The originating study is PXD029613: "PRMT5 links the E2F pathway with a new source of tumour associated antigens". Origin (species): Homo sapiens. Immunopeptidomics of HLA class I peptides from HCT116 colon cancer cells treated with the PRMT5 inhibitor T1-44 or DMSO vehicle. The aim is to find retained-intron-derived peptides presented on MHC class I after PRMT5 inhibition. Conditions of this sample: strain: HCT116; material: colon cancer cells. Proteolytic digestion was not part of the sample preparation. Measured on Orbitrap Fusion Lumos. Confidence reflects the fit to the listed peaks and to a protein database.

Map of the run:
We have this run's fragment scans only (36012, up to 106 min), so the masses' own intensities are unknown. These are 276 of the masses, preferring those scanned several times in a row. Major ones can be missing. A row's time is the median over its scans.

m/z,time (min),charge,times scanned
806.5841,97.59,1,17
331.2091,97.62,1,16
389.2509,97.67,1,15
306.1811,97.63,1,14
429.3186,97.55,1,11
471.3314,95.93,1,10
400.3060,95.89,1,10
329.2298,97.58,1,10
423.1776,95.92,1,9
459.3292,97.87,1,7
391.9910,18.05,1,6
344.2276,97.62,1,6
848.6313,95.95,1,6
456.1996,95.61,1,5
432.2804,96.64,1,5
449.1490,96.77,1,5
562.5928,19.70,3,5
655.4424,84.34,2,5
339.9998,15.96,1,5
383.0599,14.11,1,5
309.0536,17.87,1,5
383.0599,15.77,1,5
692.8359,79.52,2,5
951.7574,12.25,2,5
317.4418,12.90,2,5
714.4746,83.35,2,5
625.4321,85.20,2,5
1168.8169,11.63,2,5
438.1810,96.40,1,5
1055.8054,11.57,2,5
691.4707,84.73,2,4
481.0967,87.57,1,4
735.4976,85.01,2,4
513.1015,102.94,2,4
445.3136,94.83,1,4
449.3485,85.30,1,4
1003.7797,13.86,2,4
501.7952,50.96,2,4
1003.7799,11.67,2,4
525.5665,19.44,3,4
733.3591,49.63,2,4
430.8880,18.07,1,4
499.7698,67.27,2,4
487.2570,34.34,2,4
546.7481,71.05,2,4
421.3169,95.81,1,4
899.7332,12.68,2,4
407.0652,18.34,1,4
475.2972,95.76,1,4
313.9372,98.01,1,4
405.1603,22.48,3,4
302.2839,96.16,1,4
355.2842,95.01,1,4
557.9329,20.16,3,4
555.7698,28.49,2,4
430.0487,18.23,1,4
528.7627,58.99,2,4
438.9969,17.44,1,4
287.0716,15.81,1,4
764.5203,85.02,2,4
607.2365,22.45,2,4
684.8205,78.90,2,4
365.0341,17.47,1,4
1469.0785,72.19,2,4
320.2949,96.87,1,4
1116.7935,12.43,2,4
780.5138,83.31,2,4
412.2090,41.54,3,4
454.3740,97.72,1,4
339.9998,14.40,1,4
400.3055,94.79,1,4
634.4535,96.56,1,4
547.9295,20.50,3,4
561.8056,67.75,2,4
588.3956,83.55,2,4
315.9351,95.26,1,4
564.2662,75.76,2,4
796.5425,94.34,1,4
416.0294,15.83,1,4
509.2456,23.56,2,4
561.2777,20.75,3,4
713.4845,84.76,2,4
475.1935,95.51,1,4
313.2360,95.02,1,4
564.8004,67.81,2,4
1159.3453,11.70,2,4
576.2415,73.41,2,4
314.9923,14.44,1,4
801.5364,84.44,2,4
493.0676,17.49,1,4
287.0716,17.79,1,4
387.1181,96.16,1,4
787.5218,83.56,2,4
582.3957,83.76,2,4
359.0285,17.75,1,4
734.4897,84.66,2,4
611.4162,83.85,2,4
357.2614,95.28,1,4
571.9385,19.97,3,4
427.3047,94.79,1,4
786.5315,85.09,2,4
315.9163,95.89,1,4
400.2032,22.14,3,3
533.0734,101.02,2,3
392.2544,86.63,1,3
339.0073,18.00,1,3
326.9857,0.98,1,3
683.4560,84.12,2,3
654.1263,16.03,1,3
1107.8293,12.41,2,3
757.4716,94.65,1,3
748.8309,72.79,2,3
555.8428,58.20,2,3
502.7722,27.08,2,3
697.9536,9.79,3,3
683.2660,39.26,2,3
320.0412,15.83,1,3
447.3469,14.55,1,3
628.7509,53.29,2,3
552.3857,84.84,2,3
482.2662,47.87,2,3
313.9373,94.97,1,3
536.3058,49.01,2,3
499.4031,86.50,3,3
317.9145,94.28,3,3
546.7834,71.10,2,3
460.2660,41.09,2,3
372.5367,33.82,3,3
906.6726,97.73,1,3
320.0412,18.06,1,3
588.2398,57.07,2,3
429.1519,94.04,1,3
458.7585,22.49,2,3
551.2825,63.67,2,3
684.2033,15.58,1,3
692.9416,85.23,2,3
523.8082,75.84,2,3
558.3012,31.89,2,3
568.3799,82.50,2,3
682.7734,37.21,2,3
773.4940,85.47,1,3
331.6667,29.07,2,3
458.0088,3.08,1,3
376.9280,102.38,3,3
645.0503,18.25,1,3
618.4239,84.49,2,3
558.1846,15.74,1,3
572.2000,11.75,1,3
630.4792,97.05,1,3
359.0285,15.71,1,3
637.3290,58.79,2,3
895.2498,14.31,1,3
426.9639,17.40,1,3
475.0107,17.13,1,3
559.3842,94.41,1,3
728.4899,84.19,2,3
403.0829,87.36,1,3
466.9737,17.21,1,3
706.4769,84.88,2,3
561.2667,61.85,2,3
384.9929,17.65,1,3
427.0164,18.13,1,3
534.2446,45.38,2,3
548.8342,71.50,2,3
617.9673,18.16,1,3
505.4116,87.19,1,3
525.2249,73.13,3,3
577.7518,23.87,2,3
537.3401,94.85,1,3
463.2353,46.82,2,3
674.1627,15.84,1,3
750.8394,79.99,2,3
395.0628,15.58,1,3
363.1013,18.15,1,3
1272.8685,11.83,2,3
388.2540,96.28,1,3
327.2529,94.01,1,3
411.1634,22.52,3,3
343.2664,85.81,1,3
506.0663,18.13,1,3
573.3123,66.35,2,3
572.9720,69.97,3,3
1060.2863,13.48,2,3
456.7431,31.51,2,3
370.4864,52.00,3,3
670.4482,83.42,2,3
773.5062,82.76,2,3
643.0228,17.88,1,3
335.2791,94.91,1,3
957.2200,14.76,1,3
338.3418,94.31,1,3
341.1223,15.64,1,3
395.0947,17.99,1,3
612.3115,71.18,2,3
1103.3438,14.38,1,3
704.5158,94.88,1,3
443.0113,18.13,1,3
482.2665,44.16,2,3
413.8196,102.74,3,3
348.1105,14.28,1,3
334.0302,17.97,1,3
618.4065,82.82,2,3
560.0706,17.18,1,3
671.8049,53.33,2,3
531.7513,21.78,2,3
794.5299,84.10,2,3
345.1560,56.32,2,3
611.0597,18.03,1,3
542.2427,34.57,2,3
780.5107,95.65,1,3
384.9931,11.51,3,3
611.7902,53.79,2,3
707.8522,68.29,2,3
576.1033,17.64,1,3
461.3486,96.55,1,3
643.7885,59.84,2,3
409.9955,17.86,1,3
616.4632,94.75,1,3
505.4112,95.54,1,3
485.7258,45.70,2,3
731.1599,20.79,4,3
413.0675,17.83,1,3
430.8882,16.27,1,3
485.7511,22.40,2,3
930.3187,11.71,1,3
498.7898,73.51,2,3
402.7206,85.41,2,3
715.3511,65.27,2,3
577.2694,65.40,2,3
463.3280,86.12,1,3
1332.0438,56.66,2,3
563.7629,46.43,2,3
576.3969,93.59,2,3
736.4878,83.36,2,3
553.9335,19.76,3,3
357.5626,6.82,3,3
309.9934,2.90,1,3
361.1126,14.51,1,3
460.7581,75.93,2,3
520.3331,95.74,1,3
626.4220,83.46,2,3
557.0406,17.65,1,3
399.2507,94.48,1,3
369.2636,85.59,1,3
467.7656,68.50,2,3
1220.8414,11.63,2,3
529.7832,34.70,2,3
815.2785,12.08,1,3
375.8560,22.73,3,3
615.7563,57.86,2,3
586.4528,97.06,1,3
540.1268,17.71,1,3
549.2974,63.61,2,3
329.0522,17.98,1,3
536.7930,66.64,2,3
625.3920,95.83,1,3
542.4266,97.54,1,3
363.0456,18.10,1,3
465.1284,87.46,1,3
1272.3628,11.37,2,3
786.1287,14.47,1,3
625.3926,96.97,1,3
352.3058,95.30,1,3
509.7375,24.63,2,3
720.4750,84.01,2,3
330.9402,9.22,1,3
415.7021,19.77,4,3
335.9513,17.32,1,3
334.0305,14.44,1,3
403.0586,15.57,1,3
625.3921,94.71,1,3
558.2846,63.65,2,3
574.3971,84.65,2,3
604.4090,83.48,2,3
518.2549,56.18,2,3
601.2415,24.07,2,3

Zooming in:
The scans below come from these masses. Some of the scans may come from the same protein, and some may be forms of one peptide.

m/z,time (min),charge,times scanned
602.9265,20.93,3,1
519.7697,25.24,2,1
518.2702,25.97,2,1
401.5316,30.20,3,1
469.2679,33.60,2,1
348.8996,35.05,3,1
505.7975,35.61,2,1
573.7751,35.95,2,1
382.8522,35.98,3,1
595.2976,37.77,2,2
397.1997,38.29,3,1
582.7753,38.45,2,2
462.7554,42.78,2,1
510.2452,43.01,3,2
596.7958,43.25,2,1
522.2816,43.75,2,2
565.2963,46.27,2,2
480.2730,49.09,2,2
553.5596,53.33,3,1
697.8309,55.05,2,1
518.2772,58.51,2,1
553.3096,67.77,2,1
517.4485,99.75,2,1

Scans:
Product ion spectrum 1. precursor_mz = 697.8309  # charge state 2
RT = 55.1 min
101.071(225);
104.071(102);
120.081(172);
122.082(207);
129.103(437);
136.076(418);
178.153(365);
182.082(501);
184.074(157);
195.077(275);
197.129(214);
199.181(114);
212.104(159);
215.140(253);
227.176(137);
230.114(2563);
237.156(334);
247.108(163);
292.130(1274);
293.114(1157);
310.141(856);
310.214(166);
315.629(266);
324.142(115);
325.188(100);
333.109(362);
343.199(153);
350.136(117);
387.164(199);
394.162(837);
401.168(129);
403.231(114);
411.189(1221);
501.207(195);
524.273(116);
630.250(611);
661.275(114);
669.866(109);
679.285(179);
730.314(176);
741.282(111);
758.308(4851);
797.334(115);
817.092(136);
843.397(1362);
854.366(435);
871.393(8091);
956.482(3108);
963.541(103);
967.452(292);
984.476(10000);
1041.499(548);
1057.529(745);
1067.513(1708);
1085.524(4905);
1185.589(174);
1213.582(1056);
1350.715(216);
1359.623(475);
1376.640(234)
Fragment ions: 984.476: b8, 871.393: b7, 1085.524: b9, 758.308: b6, 956.482: a8, 230.114: int(TQ), 1067.513: b9-H2O, 843.397: a7, 292.130: y2-H2O, 411.189: y3, 293.114: y2-NH3, 1213.582: b10, 310.141: y2, 394.162: y3-NH3, 1057.529: a9, 630.250: b5, 182.082: y1, 854.366: b7-NH3, 136.076: Imm-Y, 967.452: b8-NH3, 315.629: b5^2, 215.140: int(IT), 101.071: Imm-Q, 197.129: int(IT-H2O), 387.164: b3, 501.207: b4, 730.314: a6, 1185.589: a10, 212.104: int(TQ-H2O), 343.199: int(ITQ), 227.176: int(LI), 524.273: y4, 199.181: int(LI-CO), 741.282: b6-NH3, 325.188: int(ITQ-H2O)
Call: RDDNEQLITQY
Probability: 99%
Protein: C-Jun-amino-terminal kinase-interacting protein 4 (SPAG9, O60271)

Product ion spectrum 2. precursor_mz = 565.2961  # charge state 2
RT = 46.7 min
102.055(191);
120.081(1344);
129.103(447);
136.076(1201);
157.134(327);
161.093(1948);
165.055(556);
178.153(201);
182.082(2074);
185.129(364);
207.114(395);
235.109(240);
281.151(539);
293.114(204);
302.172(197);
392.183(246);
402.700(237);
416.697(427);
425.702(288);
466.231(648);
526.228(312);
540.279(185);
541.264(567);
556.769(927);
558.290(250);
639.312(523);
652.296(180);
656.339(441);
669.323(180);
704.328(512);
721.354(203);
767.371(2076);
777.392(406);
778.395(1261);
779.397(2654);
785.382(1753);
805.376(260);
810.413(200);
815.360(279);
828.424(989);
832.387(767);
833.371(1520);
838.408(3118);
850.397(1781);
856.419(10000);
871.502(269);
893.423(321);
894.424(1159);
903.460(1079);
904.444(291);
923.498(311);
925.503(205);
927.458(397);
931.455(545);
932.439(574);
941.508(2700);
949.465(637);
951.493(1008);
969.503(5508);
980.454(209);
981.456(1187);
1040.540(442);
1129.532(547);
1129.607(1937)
Fragment ions: 856.419: b7, 969.503: b8, 838.408: b7-H2O, 941.508: a8, 767.371: b6-H2O, 161.093: y2, 785.382: b6, 951.493: b8-H2O, 828.424: a7, 639.312: b5-H2O, 1040.540: b9, 185.129: int(AI), 157.134: int(AI-CO), 526.228: b4-H2O, 871.502: y8, 102.055: a1
Call: EEERLQAIAA
Probability: 99%
Protein: snRNA-activating protein complex subunit 4 (SNAPC4, Q5SXM2)

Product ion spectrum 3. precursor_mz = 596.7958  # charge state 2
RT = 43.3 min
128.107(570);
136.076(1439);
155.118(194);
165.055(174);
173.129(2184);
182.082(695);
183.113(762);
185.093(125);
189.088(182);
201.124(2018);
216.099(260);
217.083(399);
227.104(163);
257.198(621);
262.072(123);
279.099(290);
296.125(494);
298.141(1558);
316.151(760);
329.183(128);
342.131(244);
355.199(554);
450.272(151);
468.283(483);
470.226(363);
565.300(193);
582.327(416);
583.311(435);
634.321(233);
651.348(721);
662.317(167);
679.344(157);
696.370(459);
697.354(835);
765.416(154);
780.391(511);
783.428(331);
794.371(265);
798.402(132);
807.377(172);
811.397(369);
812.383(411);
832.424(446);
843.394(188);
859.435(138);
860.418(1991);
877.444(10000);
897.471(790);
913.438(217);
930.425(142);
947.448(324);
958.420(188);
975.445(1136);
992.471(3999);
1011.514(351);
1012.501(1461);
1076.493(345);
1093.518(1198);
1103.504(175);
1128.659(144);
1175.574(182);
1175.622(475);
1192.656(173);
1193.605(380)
Fragment ions: 877.444: y7, 992.471: y8, 173.129: a2, 201.124: b2, 860.418: y7-NH3, 298.141: b3-H2O, 136.076: Imm-Y, 1093.518: y9, 975.445: y8-NH3, 897.471: b8, 183.113: b2-H2O, 316.151: b3, 651.348: y5, 182.082: y1, 355.199: int(PEK), 780.391: y6, 296.125: y2, 468.283: int(PEKL), 696.370: int(PEKLNN), 582.327: int(PEKLN), 217.083: int(TD), 470.226: int(DPEK), 1011.514: b9, 1076.493: y9-NH3, 783.428: b7, 279.099: y2-NH3, 342.131: int(DPE), 634.321: y5-NH3, 189.088: int(TD-CO), 227.104: int(PE), 765.416: b7-H2O, 859.435: y7-H2O
Call: VTDPEKLNNY
Probability: 99%
Protein: Histone-lysine N-methyltransferase, H3 lysine-79 specific (DOT1L, Q8TEK3)

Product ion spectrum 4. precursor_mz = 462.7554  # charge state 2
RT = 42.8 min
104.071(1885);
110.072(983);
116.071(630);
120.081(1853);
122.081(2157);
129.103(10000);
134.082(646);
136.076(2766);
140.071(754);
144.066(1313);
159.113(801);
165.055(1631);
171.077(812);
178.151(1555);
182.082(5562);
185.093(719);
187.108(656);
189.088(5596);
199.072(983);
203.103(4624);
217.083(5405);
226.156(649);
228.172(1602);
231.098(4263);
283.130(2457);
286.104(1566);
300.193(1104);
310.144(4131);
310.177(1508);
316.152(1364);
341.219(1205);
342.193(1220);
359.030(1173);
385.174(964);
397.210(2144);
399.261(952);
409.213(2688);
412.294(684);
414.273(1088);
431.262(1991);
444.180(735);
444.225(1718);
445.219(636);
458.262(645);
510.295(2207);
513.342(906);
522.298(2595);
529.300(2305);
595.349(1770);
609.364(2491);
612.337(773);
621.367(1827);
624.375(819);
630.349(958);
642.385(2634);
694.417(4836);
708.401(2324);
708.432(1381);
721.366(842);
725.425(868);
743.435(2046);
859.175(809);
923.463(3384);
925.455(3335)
Fragment ions: 182.082: y1, 694.417: y6, 203.103: a2, 231.098: b2, 136.076: Imm-Y, 642.385: b6, 283.130: y2, 529.300: b5, 743.435: b7, 595.349: y5, 414.273: int(KAIT), 725.425: b7-H2O, 624.375: b6-H2O, 412.294: int(VKAI), 458.262: b4
Call: TEVKAITY
Probability: 99%
Protein: Protein archease (ZBTB8OS, Q8IWT0)

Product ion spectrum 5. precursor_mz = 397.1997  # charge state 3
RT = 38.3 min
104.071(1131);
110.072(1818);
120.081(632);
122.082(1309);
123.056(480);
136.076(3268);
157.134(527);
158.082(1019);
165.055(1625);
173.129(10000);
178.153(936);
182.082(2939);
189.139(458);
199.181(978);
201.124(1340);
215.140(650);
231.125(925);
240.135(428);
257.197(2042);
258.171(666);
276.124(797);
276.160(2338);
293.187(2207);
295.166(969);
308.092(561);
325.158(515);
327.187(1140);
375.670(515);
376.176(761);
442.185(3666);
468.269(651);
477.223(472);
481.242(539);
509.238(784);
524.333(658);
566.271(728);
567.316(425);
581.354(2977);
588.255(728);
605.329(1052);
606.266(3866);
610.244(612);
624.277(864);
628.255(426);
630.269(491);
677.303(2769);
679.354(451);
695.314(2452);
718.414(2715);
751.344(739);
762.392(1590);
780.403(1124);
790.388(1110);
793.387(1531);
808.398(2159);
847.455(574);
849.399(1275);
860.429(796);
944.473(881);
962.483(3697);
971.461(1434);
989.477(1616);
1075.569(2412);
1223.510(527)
Fragment ions: 173.129: a2, 136.076: Imm-Y, 182.082: y1, 110.072: Imm-H, 989.477: y8, 971.461: y8-H2O, 201.124: b2, 295.166: y2, 860.429: y7
Call: SLEDNKHALY
Probability: 90%
Protein: Transformation/transcription domain-associated protein (TRRAP, Q9Y4A5)

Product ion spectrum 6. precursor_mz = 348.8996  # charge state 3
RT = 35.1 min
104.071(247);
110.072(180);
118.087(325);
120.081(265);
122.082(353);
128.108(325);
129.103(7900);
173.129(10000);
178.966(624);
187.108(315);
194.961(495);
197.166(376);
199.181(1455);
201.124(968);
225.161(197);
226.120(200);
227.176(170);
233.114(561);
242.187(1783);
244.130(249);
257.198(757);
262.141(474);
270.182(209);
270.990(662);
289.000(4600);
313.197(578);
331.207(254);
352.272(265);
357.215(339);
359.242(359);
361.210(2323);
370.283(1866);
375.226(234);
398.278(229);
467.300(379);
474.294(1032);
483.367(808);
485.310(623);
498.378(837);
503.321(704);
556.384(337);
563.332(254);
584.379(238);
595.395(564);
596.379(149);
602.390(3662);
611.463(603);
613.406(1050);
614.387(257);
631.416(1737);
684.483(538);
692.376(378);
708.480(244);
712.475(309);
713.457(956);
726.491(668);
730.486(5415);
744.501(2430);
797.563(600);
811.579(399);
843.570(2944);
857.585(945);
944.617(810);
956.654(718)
Fragment ions: nothing assigned
Call: no confident match

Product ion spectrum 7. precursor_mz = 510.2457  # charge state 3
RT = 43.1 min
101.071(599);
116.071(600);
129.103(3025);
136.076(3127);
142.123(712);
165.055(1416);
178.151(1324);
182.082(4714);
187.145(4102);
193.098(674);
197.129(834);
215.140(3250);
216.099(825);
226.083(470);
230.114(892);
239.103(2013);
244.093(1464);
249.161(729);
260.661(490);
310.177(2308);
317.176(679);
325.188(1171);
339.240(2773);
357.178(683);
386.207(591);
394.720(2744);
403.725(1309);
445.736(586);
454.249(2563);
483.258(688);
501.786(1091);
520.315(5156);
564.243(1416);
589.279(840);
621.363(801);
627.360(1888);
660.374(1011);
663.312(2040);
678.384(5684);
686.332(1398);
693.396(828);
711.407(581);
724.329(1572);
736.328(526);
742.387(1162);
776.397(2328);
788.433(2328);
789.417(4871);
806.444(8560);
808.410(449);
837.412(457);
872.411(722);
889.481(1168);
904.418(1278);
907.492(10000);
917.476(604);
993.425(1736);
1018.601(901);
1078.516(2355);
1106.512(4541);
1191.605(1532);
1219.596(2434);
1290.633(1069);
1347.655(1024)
Fragment ions: nothing assigned
Call: no confident match
Several fragments fit a peptide of similar m/z: ITQGTPLKY (2+), giving 182.082: y1, 215.140: b2, 310.177: y2, 520.315: y4, 621.363: y5, 678.384: y6, 711.407: b7, 806.444: y7, 907.492: y8

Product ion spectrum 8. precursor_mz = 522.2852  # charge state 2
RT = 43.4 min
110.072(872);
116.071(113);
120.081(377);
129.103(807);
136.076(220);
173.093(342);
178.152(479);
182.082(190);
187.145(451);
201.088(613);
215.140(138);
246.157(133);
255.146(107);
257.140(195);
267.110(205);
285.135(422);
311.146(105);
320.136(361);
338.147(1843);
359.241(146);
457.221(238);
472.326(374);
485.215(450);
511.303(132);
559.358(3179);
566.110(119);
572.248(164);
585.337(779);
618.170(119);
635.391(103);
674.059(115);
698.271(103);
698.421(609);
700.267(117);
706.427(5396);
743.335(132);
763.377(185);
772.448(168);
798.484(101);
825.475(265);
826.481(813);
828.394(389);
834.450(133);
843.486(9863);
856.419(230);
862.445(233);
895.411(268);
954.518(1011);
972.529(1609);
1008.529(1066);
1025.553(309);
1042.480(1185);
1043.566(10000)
Fragment ions: 1043.566: precursor, 843.486: y7, 706.427: y6, 559.358: y5, 338.147: b3, 972.529: y8, 954.518: b8, 110.072: Imm-H, 201.088: b2, 485.215: b4, 285.135: int(HF), 120.081: Imm-F, 472.326: y4, 320.136: b3-H2O, 173.093: a2, 825.475: y7-H2O, 457.221: a4, 267.110: int(EH), 257.140: int(HF-CO), 572.248: b5, 359.241: y3, 246.157: y2
Call: AEHFSIIRA
Probability: 99%
Protein: RNA-binding protein MEX3D (MEX3D, Q86XN8)

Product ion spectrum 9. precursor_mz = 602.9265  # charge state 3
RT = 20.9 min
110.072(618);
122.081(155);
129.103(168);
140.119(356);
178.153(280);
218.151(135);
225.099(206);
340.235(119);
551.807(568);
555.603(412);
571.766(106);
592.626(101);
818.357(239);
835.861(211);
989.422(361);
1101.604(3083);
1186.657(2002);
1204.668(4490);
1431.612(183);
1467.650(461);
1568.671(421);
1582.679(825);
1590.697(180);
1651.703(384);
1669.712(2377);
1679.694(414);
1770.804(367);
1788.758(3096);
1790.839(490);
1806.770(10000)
Fragment ions: 1806.770: precursor, 1669.712: y16, 1582.679: y15, 110.072: Imm-H, 1467.650: y14, 1568.671: b15, 1651.703: y16-H2O, 989.422: b9, 818.357: y8, 225.099: b2
Call: HSDSPRHGDGGRHGDGY
Probability: 90%
Protein: ATP-dependent RNA helicase DDX42 (DDX42, Q86XP3)

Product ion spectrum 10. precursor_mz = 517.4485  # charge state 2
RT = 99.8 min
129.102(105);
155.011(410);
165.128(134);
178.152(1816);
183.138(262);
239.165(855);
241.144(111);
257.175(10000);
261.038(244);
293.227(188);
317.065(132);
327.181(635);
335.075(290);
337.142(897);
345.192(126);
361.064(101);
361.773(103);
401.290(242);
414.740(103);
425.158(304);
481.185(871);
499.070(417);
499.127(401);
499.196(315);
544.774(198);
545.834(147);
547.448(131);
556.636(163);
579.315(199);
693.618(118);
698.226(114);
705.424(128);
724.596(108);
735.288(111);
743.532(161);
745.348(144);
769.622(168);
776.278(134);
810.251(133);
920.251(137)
Fragment ions: nothing assigned
Call: not identified

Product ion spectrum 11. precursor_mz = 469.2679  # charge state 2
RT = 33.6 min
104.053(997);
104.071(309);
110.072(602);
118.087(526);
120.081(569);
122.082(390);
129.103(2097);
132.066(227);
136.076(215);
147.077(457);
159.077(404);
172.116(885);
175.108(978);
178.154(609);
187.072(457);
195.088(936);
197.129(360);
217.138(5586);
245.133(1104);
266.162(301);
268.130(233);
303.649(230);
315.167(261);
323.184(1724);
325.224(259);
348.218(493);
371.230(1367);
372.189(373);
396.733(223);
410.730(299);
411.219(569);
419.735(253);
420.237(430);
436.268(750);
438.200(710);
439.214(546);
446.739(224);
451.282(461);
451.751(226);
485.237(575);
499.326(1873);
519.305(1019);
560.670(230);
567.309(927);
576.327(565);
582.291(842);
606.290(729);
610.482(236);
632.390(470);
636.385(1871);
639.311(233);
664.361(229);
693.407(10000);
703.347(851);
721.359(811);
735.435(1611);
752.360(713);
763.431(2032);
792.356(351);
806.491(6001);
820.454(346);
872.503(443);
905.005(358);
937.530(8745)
Fragment ions: 693.407: y7, 937.530: precursor, 806.491: y8, 217.138: a2, 763.431: b7, 499.326: y5, 636.385: y6, 323.184: int(GHK), 735.435: a7, 371.230: y4, 245.133: b2, 104.053: Imm-M, 175.108: y2, 195.088: int(GH), 567.309: b5, 436.268: int(LGHK), 110.072: Imm-H, 411.219: a4, 439.214: b4, 118.087: y1, 420.237: int(GHKP), 197.129: int(PV), 820.454: b8, 266.162: int(HK), 410.730: b8^2, 325.224: int(KPV), 664.361: b6
Call: MLGHKPVGV
Probability: 99%
Protein: MRG/MORF4L-binding protein (MRGBP, Q9NV56)

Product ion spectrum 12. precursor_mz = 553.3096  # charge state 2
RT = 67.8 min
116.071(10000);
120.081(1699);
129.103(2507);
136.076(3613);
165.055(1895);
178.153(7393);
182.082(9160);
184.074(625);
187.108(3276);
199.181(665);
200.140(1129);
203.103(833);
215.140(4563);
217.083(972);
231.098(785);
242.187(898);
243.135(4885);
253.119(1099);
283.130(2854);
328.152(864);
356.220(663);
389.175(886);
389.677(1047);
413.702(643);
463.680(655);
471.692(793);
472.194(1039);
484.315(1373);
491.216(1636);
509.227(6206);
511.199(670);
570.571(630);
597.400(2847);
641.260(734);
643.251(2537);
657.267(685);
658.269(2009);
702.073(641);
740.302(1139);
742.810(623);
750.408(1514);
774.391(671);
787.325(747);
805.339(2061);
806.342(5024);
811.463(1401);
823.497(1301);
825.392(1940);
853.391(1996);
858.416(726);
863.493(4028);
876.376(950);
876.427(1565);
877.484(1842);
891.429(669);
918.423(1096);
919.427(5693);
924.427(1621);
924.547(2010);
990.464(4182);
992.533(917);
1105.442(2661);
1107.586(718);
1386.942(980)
Fragment ions: 182.082: y1, 509.227: y4, 243.135: b2, 215.140: a2, 863.493: y7, 136.076: Imm-Y, 283.130: y2, 597.400: b5, 924.547: b8, 491.216: y4-H2O, 750.408: y6, 484.315: b4, 823.497: b7, 992.533: y8, 328.152: int(PET), 356.220: b3
Call: LEIKIPETY
Probability: 99%
Protein: Ubiquitin-conjugating enzyme E2 K (UBE2K, P61086)

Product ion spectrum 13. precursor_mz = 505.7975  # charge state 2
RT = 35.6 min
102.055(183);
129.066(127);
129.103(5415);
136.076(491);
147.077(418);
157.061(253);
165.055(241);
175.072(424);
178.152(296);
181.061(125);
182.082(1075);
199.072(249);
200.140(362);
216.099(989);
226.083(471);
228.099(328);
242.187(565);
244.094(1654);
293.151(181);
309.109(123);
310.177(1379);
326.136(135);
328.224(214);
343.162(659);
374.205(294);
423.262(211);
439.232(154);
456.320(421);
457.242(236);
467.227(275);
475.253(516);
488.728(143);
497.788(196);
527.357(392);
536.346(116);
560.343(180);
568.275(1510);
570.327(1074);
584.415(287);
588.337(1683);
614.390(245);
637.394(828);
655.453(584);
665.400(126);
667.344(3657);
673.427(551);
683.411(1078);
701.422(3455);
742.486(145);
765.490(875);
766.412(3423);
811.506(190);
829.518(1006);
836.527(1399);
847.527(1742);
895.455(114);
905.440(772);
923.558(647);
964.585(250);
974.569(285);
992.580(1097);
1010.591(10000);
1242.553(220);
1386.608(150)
Fragment ions: 1010.591: precursor, 701.422: b7, 588.337: b6, 836.527: y7, 310.177: y2, 683.411: b7-H2O, 182.082: y1, 570.327: b6-H2O, 829.518: b8, 765.490: y6, 637.394: y5, 923.558: y8, 673.427: a7, 475.253: b5, 136.076: Imm-Y, 175.072: b2, 456.320: int(KTIL), 147.077: a2, 228.099: b3-H2O, 374.205: b4, 157.061: b2-H2O, 457.242: b5-H2O, 328.224: int(TIL), 423.262: y3, 811.506: b8-H2O, 293.151: y2-NH3, 560.343: a6, 536.346: y4
Call: SSAKTILKY
Probability: 99%
Protein: ATP-dependent RNA helicase DHX15 (DHX15, O43143)
Probable second peptide in the scan: NEVVTREY (2+), giving 244.094: b2, 343.162: b3, 467.227: y3, 568.275: y4, 667.344: y5, 766.412: y6, 895.455: y7

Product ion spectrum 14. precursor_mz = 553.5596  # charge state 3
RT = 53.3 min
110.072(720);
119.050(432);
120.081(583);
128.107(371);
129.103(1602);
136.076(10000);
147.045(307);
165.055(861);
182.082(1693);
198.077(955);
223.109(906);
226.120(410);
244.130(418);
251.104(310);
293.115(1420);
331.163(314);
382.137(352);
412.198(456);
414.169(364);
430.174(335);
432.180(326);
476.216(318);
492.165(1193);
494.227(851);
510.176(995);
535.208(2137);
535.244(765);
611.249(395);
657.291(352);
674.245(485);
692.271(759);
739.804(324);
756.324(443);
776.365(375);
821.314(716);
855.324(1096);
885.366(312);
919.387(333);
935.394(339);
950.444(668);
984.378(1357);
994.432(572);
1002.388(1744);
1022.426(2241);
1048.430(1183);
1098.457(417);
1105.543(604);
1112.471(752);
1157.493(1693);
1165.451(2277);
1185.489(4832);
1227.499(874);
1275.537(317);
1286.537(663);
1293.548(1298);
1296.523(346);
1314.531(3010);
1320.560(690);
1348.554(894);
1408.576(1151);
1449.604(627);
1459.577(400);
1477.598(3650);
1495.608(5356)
Fragment ions: 136.076: Imm-Y, 1495.608: y11, 1185.489: b9, 1477.598: b11, 1165.451: y8, 1002.388: y7, 182.082: y1, 1157.493: a9, 293.115: y2-H2O, 984.378: y7-H2O, 1293.548: y9, 1048.430: b8, 1408.576: y10, 855.324: y6, 223.109: a2, 1348.554: b10, 494.227: b4, 110.072: Imm-H, 1320.560: a10, 1449.604: a11, 120.081: Imm-F, 244.130: int(DK), 1459.577: b11-H2O, 611.249: y4, 382.137: int(DEH), 657.291: b5, 430.174: int(EHY), 919.387: b7, 476.216: b4-H2O, 1275.537: y9-H2O, 331.163: int(SDK), 251.104: b2
Call: YSDKYFDEHYEY
Probability: 99%
Protein: Cyclin-dependent kinases regulatory subunit 2 (CKS2, P33552)

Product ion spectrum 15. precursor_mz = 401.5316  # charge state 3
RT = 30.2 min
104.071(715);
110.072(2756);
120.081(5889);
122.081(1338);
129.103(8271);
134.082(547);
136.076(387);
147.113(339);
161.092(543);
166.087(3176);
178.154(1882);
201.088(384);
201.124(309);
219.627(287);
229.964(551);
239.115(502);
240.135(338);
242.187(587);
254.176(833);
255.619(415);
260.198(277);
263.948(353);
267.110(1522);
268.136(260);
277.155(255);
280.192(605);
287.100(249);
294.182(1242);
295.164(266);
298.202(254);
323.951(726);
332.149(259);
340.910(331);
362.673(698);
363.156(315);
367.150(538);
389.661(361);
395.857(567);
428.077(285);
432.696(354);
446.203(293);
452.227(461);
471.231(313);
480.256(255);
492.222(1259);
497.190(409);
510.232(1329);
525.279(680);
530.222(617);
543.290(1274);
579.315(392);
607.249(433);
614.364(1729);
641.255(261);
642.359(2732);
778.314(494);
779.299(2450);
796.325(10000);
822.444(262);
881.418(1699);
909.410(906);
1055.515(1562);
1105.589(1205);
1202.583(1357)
Fragment ions: 796.325: b7, 120.081: Imm-F, 166.087: y1, 110.072: Imm-H, 779.299: b7-NH3, 881.418: a8, 267.110: b2, 1202.583: precursor, 510.232: b4, 492.222: b4-H2O, 294.182: y2, 909.410: b8, 242.187: int(IK), 395.857: precursor-NH3^3, 239.115: a2, 778.314: b7-H2O, 607.249: b5-NH3, 255.619: b4^2, 579.315: y5, 389.661: b7-H2O^2, 446.203: b8-H2O^2, 332.149: b6-H2O^2, 277.155: y2-NH3, 287.100: int(DNG)
Call: HEKDNGDIKF
Probability: 99%
Protein: Signal peptidase complex catalytic subunit SEC11C (SEC11C, Q9BY50)

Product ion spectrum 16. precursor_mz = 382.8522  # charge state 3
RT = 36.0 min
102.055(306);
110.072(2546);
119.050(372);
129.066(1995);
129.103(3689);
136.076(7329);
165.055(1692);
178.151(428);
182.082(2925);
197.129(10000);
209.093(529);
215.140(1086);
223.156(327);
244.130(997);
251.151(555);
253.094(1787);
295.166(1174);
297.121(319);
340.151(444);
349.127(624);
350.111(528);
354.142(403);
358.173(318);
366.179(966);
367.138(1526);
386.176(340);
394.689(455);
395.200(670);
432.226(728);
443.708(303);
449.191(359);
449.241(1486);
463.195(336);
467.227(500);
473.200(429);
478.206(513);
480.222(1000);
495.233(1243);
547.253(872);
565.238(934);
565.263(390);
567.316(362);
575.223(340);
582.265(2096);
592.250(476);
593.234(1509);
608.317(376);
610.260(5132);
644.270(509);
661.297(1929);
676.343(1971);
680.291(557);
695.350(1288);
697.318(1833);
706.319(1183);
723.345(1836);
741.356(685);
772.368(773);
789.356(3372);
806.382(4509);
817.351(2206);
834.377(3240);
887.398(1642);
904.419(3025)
Fragment ions: 136.076: Imm-Y, 834.377: b7-H2O, 904.419: y7, 182.082: y1, 110.072: Imm-H, 661.297: y5, 697.318: b6-H2O, 887.398: y7-NH3, 367.138: int(NDH), 495.233: int(KNDH), 295.166: y2, 215.140: a2, 480.222: int(NDHL), 366.179: int(DHL), 547.253: y4, 772.368: y6-NH3, 432.226: y3, 395.200: y6^2, 644.270: y5-NH3, 340.151: b3-H2O, 473.200: int(DKND), 358.173: int(DKN), 102.055: a1, 443.708: y7-H2O^2
Call: EIDKNDHLY
Probability: 99%
Protein: Melanoma-associated antigen D2 (MAGED2, Q9UNF1)

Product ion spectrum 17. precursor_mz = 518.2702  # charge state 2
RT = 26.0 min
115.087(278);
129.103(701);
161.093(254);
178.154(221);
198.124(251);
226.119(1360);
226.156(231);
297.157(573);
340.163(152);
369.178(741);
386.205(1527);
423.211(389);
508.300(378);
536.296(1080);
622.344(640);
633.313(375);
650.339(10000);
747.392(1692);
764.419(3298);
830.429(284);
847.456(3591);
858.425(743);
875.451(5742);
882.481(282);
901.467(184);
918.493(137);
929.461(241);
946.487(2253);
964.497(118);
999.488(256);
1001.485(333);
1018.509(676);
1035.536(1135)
Fragment ions: 650.339: b5, 875.451: b7, 847.456: a7, 946.487: b8, 747.392: b6, 386.205: y4, 226.119: int(PQ), 1035.536: precursor, 536.296: b4, 858.425: b7-NH3, 369.178: y4-NH3, 622.344: a5, 297.157: int(PQA), 423.211: b3, 508.300: a4, 633.313: b5-NH3, 161.093: y2, 198.124: int(PQ-CO), 929.461: b8-NH3, 340.163: int(NPQ), 918.493: a8
Call: REHLNPQAA
Probability: 99%
Protein: Transformation/transcription domain-associated protein (TRRAP, Q9Y4A5)

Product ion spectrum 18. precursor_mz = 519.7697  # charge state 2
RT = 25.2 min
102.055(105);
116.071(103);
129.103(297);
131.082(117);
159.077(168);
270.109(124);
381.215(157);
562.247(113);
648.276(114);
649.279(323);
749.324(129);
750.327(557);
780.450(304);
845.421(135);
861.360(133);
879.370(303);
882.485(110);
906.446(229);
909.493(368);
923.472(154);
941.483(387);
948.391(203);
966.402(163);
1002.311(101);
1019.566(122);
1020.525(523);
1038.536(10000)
Fragment ions: 1038.536: precursor, 909.493: y8, 780.450: y7, 906.446: b8-NH3, 381.215: y4, 923.472: b8, 102.055: a1, 116.071: y1
Call: EERRSPPAP
Probability: 90%
Protein: Fos-related antigen 2 (FOSL2, P15408)

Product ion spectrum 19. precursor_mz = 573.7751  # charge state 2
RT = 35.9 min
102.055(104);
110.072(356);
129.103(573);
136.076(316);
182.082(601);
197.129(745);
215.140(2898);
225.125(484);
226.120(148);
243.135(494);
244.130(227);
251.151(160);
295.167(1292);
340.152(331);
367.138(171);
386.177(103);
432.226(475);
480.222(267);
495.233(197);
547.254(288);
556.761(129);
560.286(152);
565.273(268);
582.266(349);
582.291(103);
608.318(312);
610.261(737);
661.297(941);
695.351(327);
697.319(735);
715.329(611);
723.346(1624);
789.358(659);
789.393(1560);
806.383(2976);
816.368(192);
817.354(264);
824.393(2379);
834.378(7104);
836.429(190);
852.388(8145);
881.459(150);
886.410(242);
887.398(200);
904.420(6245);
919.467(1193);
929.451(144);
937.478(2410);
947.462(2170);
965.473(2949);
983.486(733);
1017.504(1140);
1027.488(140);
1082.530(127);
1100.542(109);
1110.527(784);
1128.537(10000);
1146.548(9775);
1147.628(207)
Same neutral mass as scan 16, in a different charge state and at about the same time. Recurring here: that scan's y1, y2, y3, y4, y5 and y7.
Fragment ions: 1146.548: precursor, 852.388: b7, 834.378: b7-H2O, 904.420: y7, 965.473: b8, 215.140: a2, 937.478: a8, 824.393: a7, 947.462: b8-H2O, 789.393: y6, 295.167: y2, 1017.504: y8, 661.297: y5, 697.319: b6-H2O, 715.329: b6, 182.082: y1, 243.135: b2, 225.125: b2-H2O, 432.226: y3, 110.072: Imm-H, 340.152: b3-H2O, 136.076: Imm-Y, 547.254: y4, 480.222: int(NDHL), 886.410: y7-H2O, 244.130: int(DK), 887.398: y7-NH3, 495.233: int(KNDH), 367.138: int(NDH), 251.151: int(HL), 102.055: a1, 582.291: b5-H2O
Call: EIDKNDHLY
Probability: 99%
Protein: Melanoma-associated antigen D2 (MAGED2, Q9UNF1)

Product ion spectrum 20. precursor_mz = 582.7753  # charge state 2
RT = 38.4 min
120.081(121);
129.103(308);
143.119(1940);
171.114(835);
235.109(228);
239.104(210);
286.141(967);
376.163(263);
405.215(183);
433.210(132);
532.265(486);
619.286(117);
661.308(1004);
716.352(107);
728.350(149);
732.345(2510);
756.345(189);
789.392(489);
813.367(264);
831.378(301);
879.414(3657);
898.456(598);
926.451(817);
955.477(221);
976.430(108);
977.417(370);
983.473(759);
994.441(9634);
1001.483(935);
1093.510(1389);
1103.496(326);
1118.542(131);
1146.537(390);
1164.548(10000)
Fragment ions: 1164.548: precursor, 994.441: y8, 879.414: y7, 732.345: y6, 143.119: a2, 1093.510: y9, 661.308: y5, 286.141: b3, 171.114: b2, 926.451: b8, 983.473: b9, 898.456: a8, 789.392: b7, 532.265: y4, 977.417: y8-NH3, 376.163: y3, 955.477: a9, 239.104: y2, 405.215: a4, 433.210: b4, 120.081: Imm-F, 976.430: y8-H2O
Call: AVDFAERHGY
Probability: 99%
Protein: Large ribosomal subunit protein uL2 (RPL8, P62917)

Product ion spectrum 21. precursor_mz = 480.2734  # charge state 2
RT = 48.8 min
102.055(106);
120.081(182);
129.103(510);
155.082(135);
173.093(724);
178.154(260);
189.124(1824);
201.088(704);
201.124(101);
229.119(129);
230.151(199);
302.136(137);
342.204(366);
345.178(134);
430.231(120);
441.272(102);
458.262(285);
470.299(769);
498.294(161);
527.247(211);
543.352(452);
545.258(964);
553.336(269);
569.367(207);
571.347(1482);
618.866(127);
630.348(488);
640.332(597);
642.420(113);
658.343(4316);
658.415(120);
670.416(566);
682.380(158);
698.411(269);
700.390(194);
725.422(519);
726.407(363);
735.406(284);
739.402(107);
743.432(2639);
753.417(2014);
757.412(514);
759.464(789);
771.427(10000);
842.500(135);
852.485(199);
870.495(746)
Fragment ions: 771.427: b7, 658.343: b6, 743.432: a7, 753.417: b7-H2O, 189.124: y2, 545.258: b5, 759.464: y7, 470.299: int(KDLL), 870.495: b8, 173.093: a2, 201.088: b2, 640.332: b6-H2O, 630.348: a6, 342.204: int(DLL), 458.262: int(TKDL), 527.247: b5-H2O, 852.485: b8-H2O, 230.151: int(TK), 302.136: b3, 842.500: a8, 345.178: int(TKD), 229.119: int(DL), 658.415: y6, 430.231: b4, 102.055: Imm-E, 441.272: int(DLLV), 201.124: int(DL-CO)
Call: AETKDLLVA
Probability: 99%
Protein: Protein ELYS (AHCTF1, Q8WYP5)

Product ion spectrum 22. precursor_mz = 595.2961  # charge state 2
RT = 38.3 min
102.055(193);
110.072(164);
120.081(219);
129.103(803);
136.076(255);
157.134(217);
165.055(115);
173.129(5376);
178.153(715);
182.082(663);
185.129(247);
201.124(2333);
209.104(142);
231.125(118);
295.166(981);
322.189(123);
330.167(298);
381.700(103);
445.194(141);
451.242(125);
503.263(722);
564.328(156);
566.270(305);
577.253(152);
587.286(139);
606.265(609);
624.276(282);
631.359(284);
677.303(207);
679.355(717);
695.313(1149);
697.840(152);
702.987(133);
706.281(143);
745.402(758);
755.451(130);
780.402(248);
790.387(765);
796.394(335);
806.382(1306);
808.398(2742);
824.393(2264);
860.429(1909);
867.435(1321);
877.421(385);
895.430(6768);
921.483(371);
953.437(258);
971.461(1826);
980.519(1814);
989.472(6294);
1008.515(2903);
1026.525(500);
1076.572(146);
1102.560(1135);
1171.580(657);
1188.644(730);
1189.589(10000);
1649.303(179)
The same neutral mass as scan 5, in a different charge state and at about the same time. Shared peaks include scan 5's b2, y1, y2, y7 and y8.
Fragment ions: 1189.589: precursor, 895.430: b8, 989.472: y8, 173.129: a2, 1008.515: b9, 201.124: b2, 824.393: b7, 860.429: y7, 971.461: y8-H2O, 980.519: a9, 867.435: a8, 806.382: b7-H2O, 1102.560: y9, 295.166: y2, 745.402: y6, 503.263: y4, 182.082: y1, 877.421: b8-H2O, 796.394: a7, 330.167: b3, 631.359: y5, 136.076: Imm-Y, 185.129: int(AL), 157.134: int(AL-CO), 102.055: Imm-E, 110.072: Imm-H, 209.104: int(HA), 445.194: b4, 451.242: int(NKHA), 322.189: int(HAL)
Call: SLEDNKHALY
Probability: 99%
Protein: Transformation/transcription domain-associated protein (TRRAP, Q9Y4A5)

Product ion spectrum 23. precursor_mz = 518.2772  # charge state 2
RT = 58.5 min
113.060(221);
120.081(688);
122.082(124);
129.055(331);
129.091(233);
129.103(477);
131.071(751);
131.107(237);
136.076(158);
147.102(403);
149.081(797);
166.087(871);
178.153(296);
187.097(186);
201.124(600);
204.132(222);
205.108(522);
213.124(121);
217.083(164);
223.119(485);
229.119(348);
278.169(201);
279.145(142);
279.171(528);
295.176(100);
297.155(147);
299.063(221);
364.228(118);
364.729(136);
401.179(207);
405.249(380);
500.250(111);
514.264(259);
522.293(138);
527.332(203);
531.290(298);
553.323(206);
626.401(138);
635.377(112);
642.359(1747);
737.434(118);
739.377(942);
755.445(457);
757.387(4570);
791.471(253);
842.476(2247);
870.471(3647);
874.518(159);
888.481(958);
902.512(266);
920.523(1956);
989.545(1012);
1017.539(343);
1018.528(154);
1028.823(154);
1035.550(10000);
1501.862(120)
Fragment ions: 1035.550: precursor, 757.387: b6, 870.471: b7, 842.476: a7, 920.523: y7, 642.359: b5, 739.377: b6-H2O, 166.087: y1, 120.081: Imm-F, 279.171: y2, 902.512: y7-H2O, 514.264: b4, 401.179: b3, 527.332: int(ERLK), 217.083: a2, 522.293: y4, 635.377: y5
Call: DERLKDLF
Probability: 99%
Protein: Polyadenylate-binding protein 1 (PABPC1, P11940) (or a close relative)

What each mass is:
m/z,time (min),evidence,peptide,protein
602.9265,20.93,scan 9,HSDSPRHGDGGRHGDGY,DDX42
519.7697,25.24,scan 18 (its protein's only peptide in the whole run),EERRSPPAP,FOSL2 (rests on one peptide)
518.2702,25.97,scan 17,REHLNPQAA,TRRAP
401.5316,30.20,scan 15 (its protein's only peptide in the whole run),HEKDNGDIKF,SEC11C (rests on one peptide)
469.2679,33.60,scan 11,MLGHKPVGV,MRGBP
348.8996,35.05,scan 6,unassigned,-
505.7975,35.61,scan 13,SSAKTILKY,DHX15
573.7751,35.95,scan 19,EIDKNDHLY,MAGED2
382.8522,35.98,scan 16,EIDKNDHLY,MAGED2
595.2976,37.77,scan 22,SLEDNKHALY,TRRAP
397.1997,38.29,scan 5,SLEDNKHALY,TRRAP
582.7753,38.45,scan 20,AVDFAERHGY,RPL8
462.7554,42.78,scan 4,TEVKAITY,ZBTB8OS
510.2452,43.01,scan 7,unassigned,-
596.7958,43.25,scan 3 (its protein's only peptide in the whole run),VTDPEKLNNY,DOT1L (rests on one peptide)
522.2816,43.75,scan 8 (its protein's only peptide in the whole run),AEHFSIIRA,MEX3D (rests on one peptide)
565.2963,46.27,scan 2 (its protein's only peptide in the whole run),EEERLQAIAA,SNAPC4 (rests on one peptide)
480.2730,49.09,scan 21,AETKDLLVA,AHCTF1
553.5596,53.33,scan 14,YSDKYFDEHYEY,CKS2
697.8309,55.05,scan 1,RDDNEQLITQY,SPAG9
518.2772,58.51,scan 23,DERLKDLF,PABPC1 (or a close relative)
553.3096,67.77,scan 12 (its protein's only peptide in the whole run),LEIKIPETY,UBE2K (rests on one peptide)
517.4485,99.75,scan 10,unassigned,-

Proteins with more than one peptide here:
- Scans 5, 17 and 22: 2 peptides of Transformation/transcription domain-associated protein (TRRAP, Q9Y4A5). These scans cover residues 976-985 and 2302-2310 of its 3859 residues.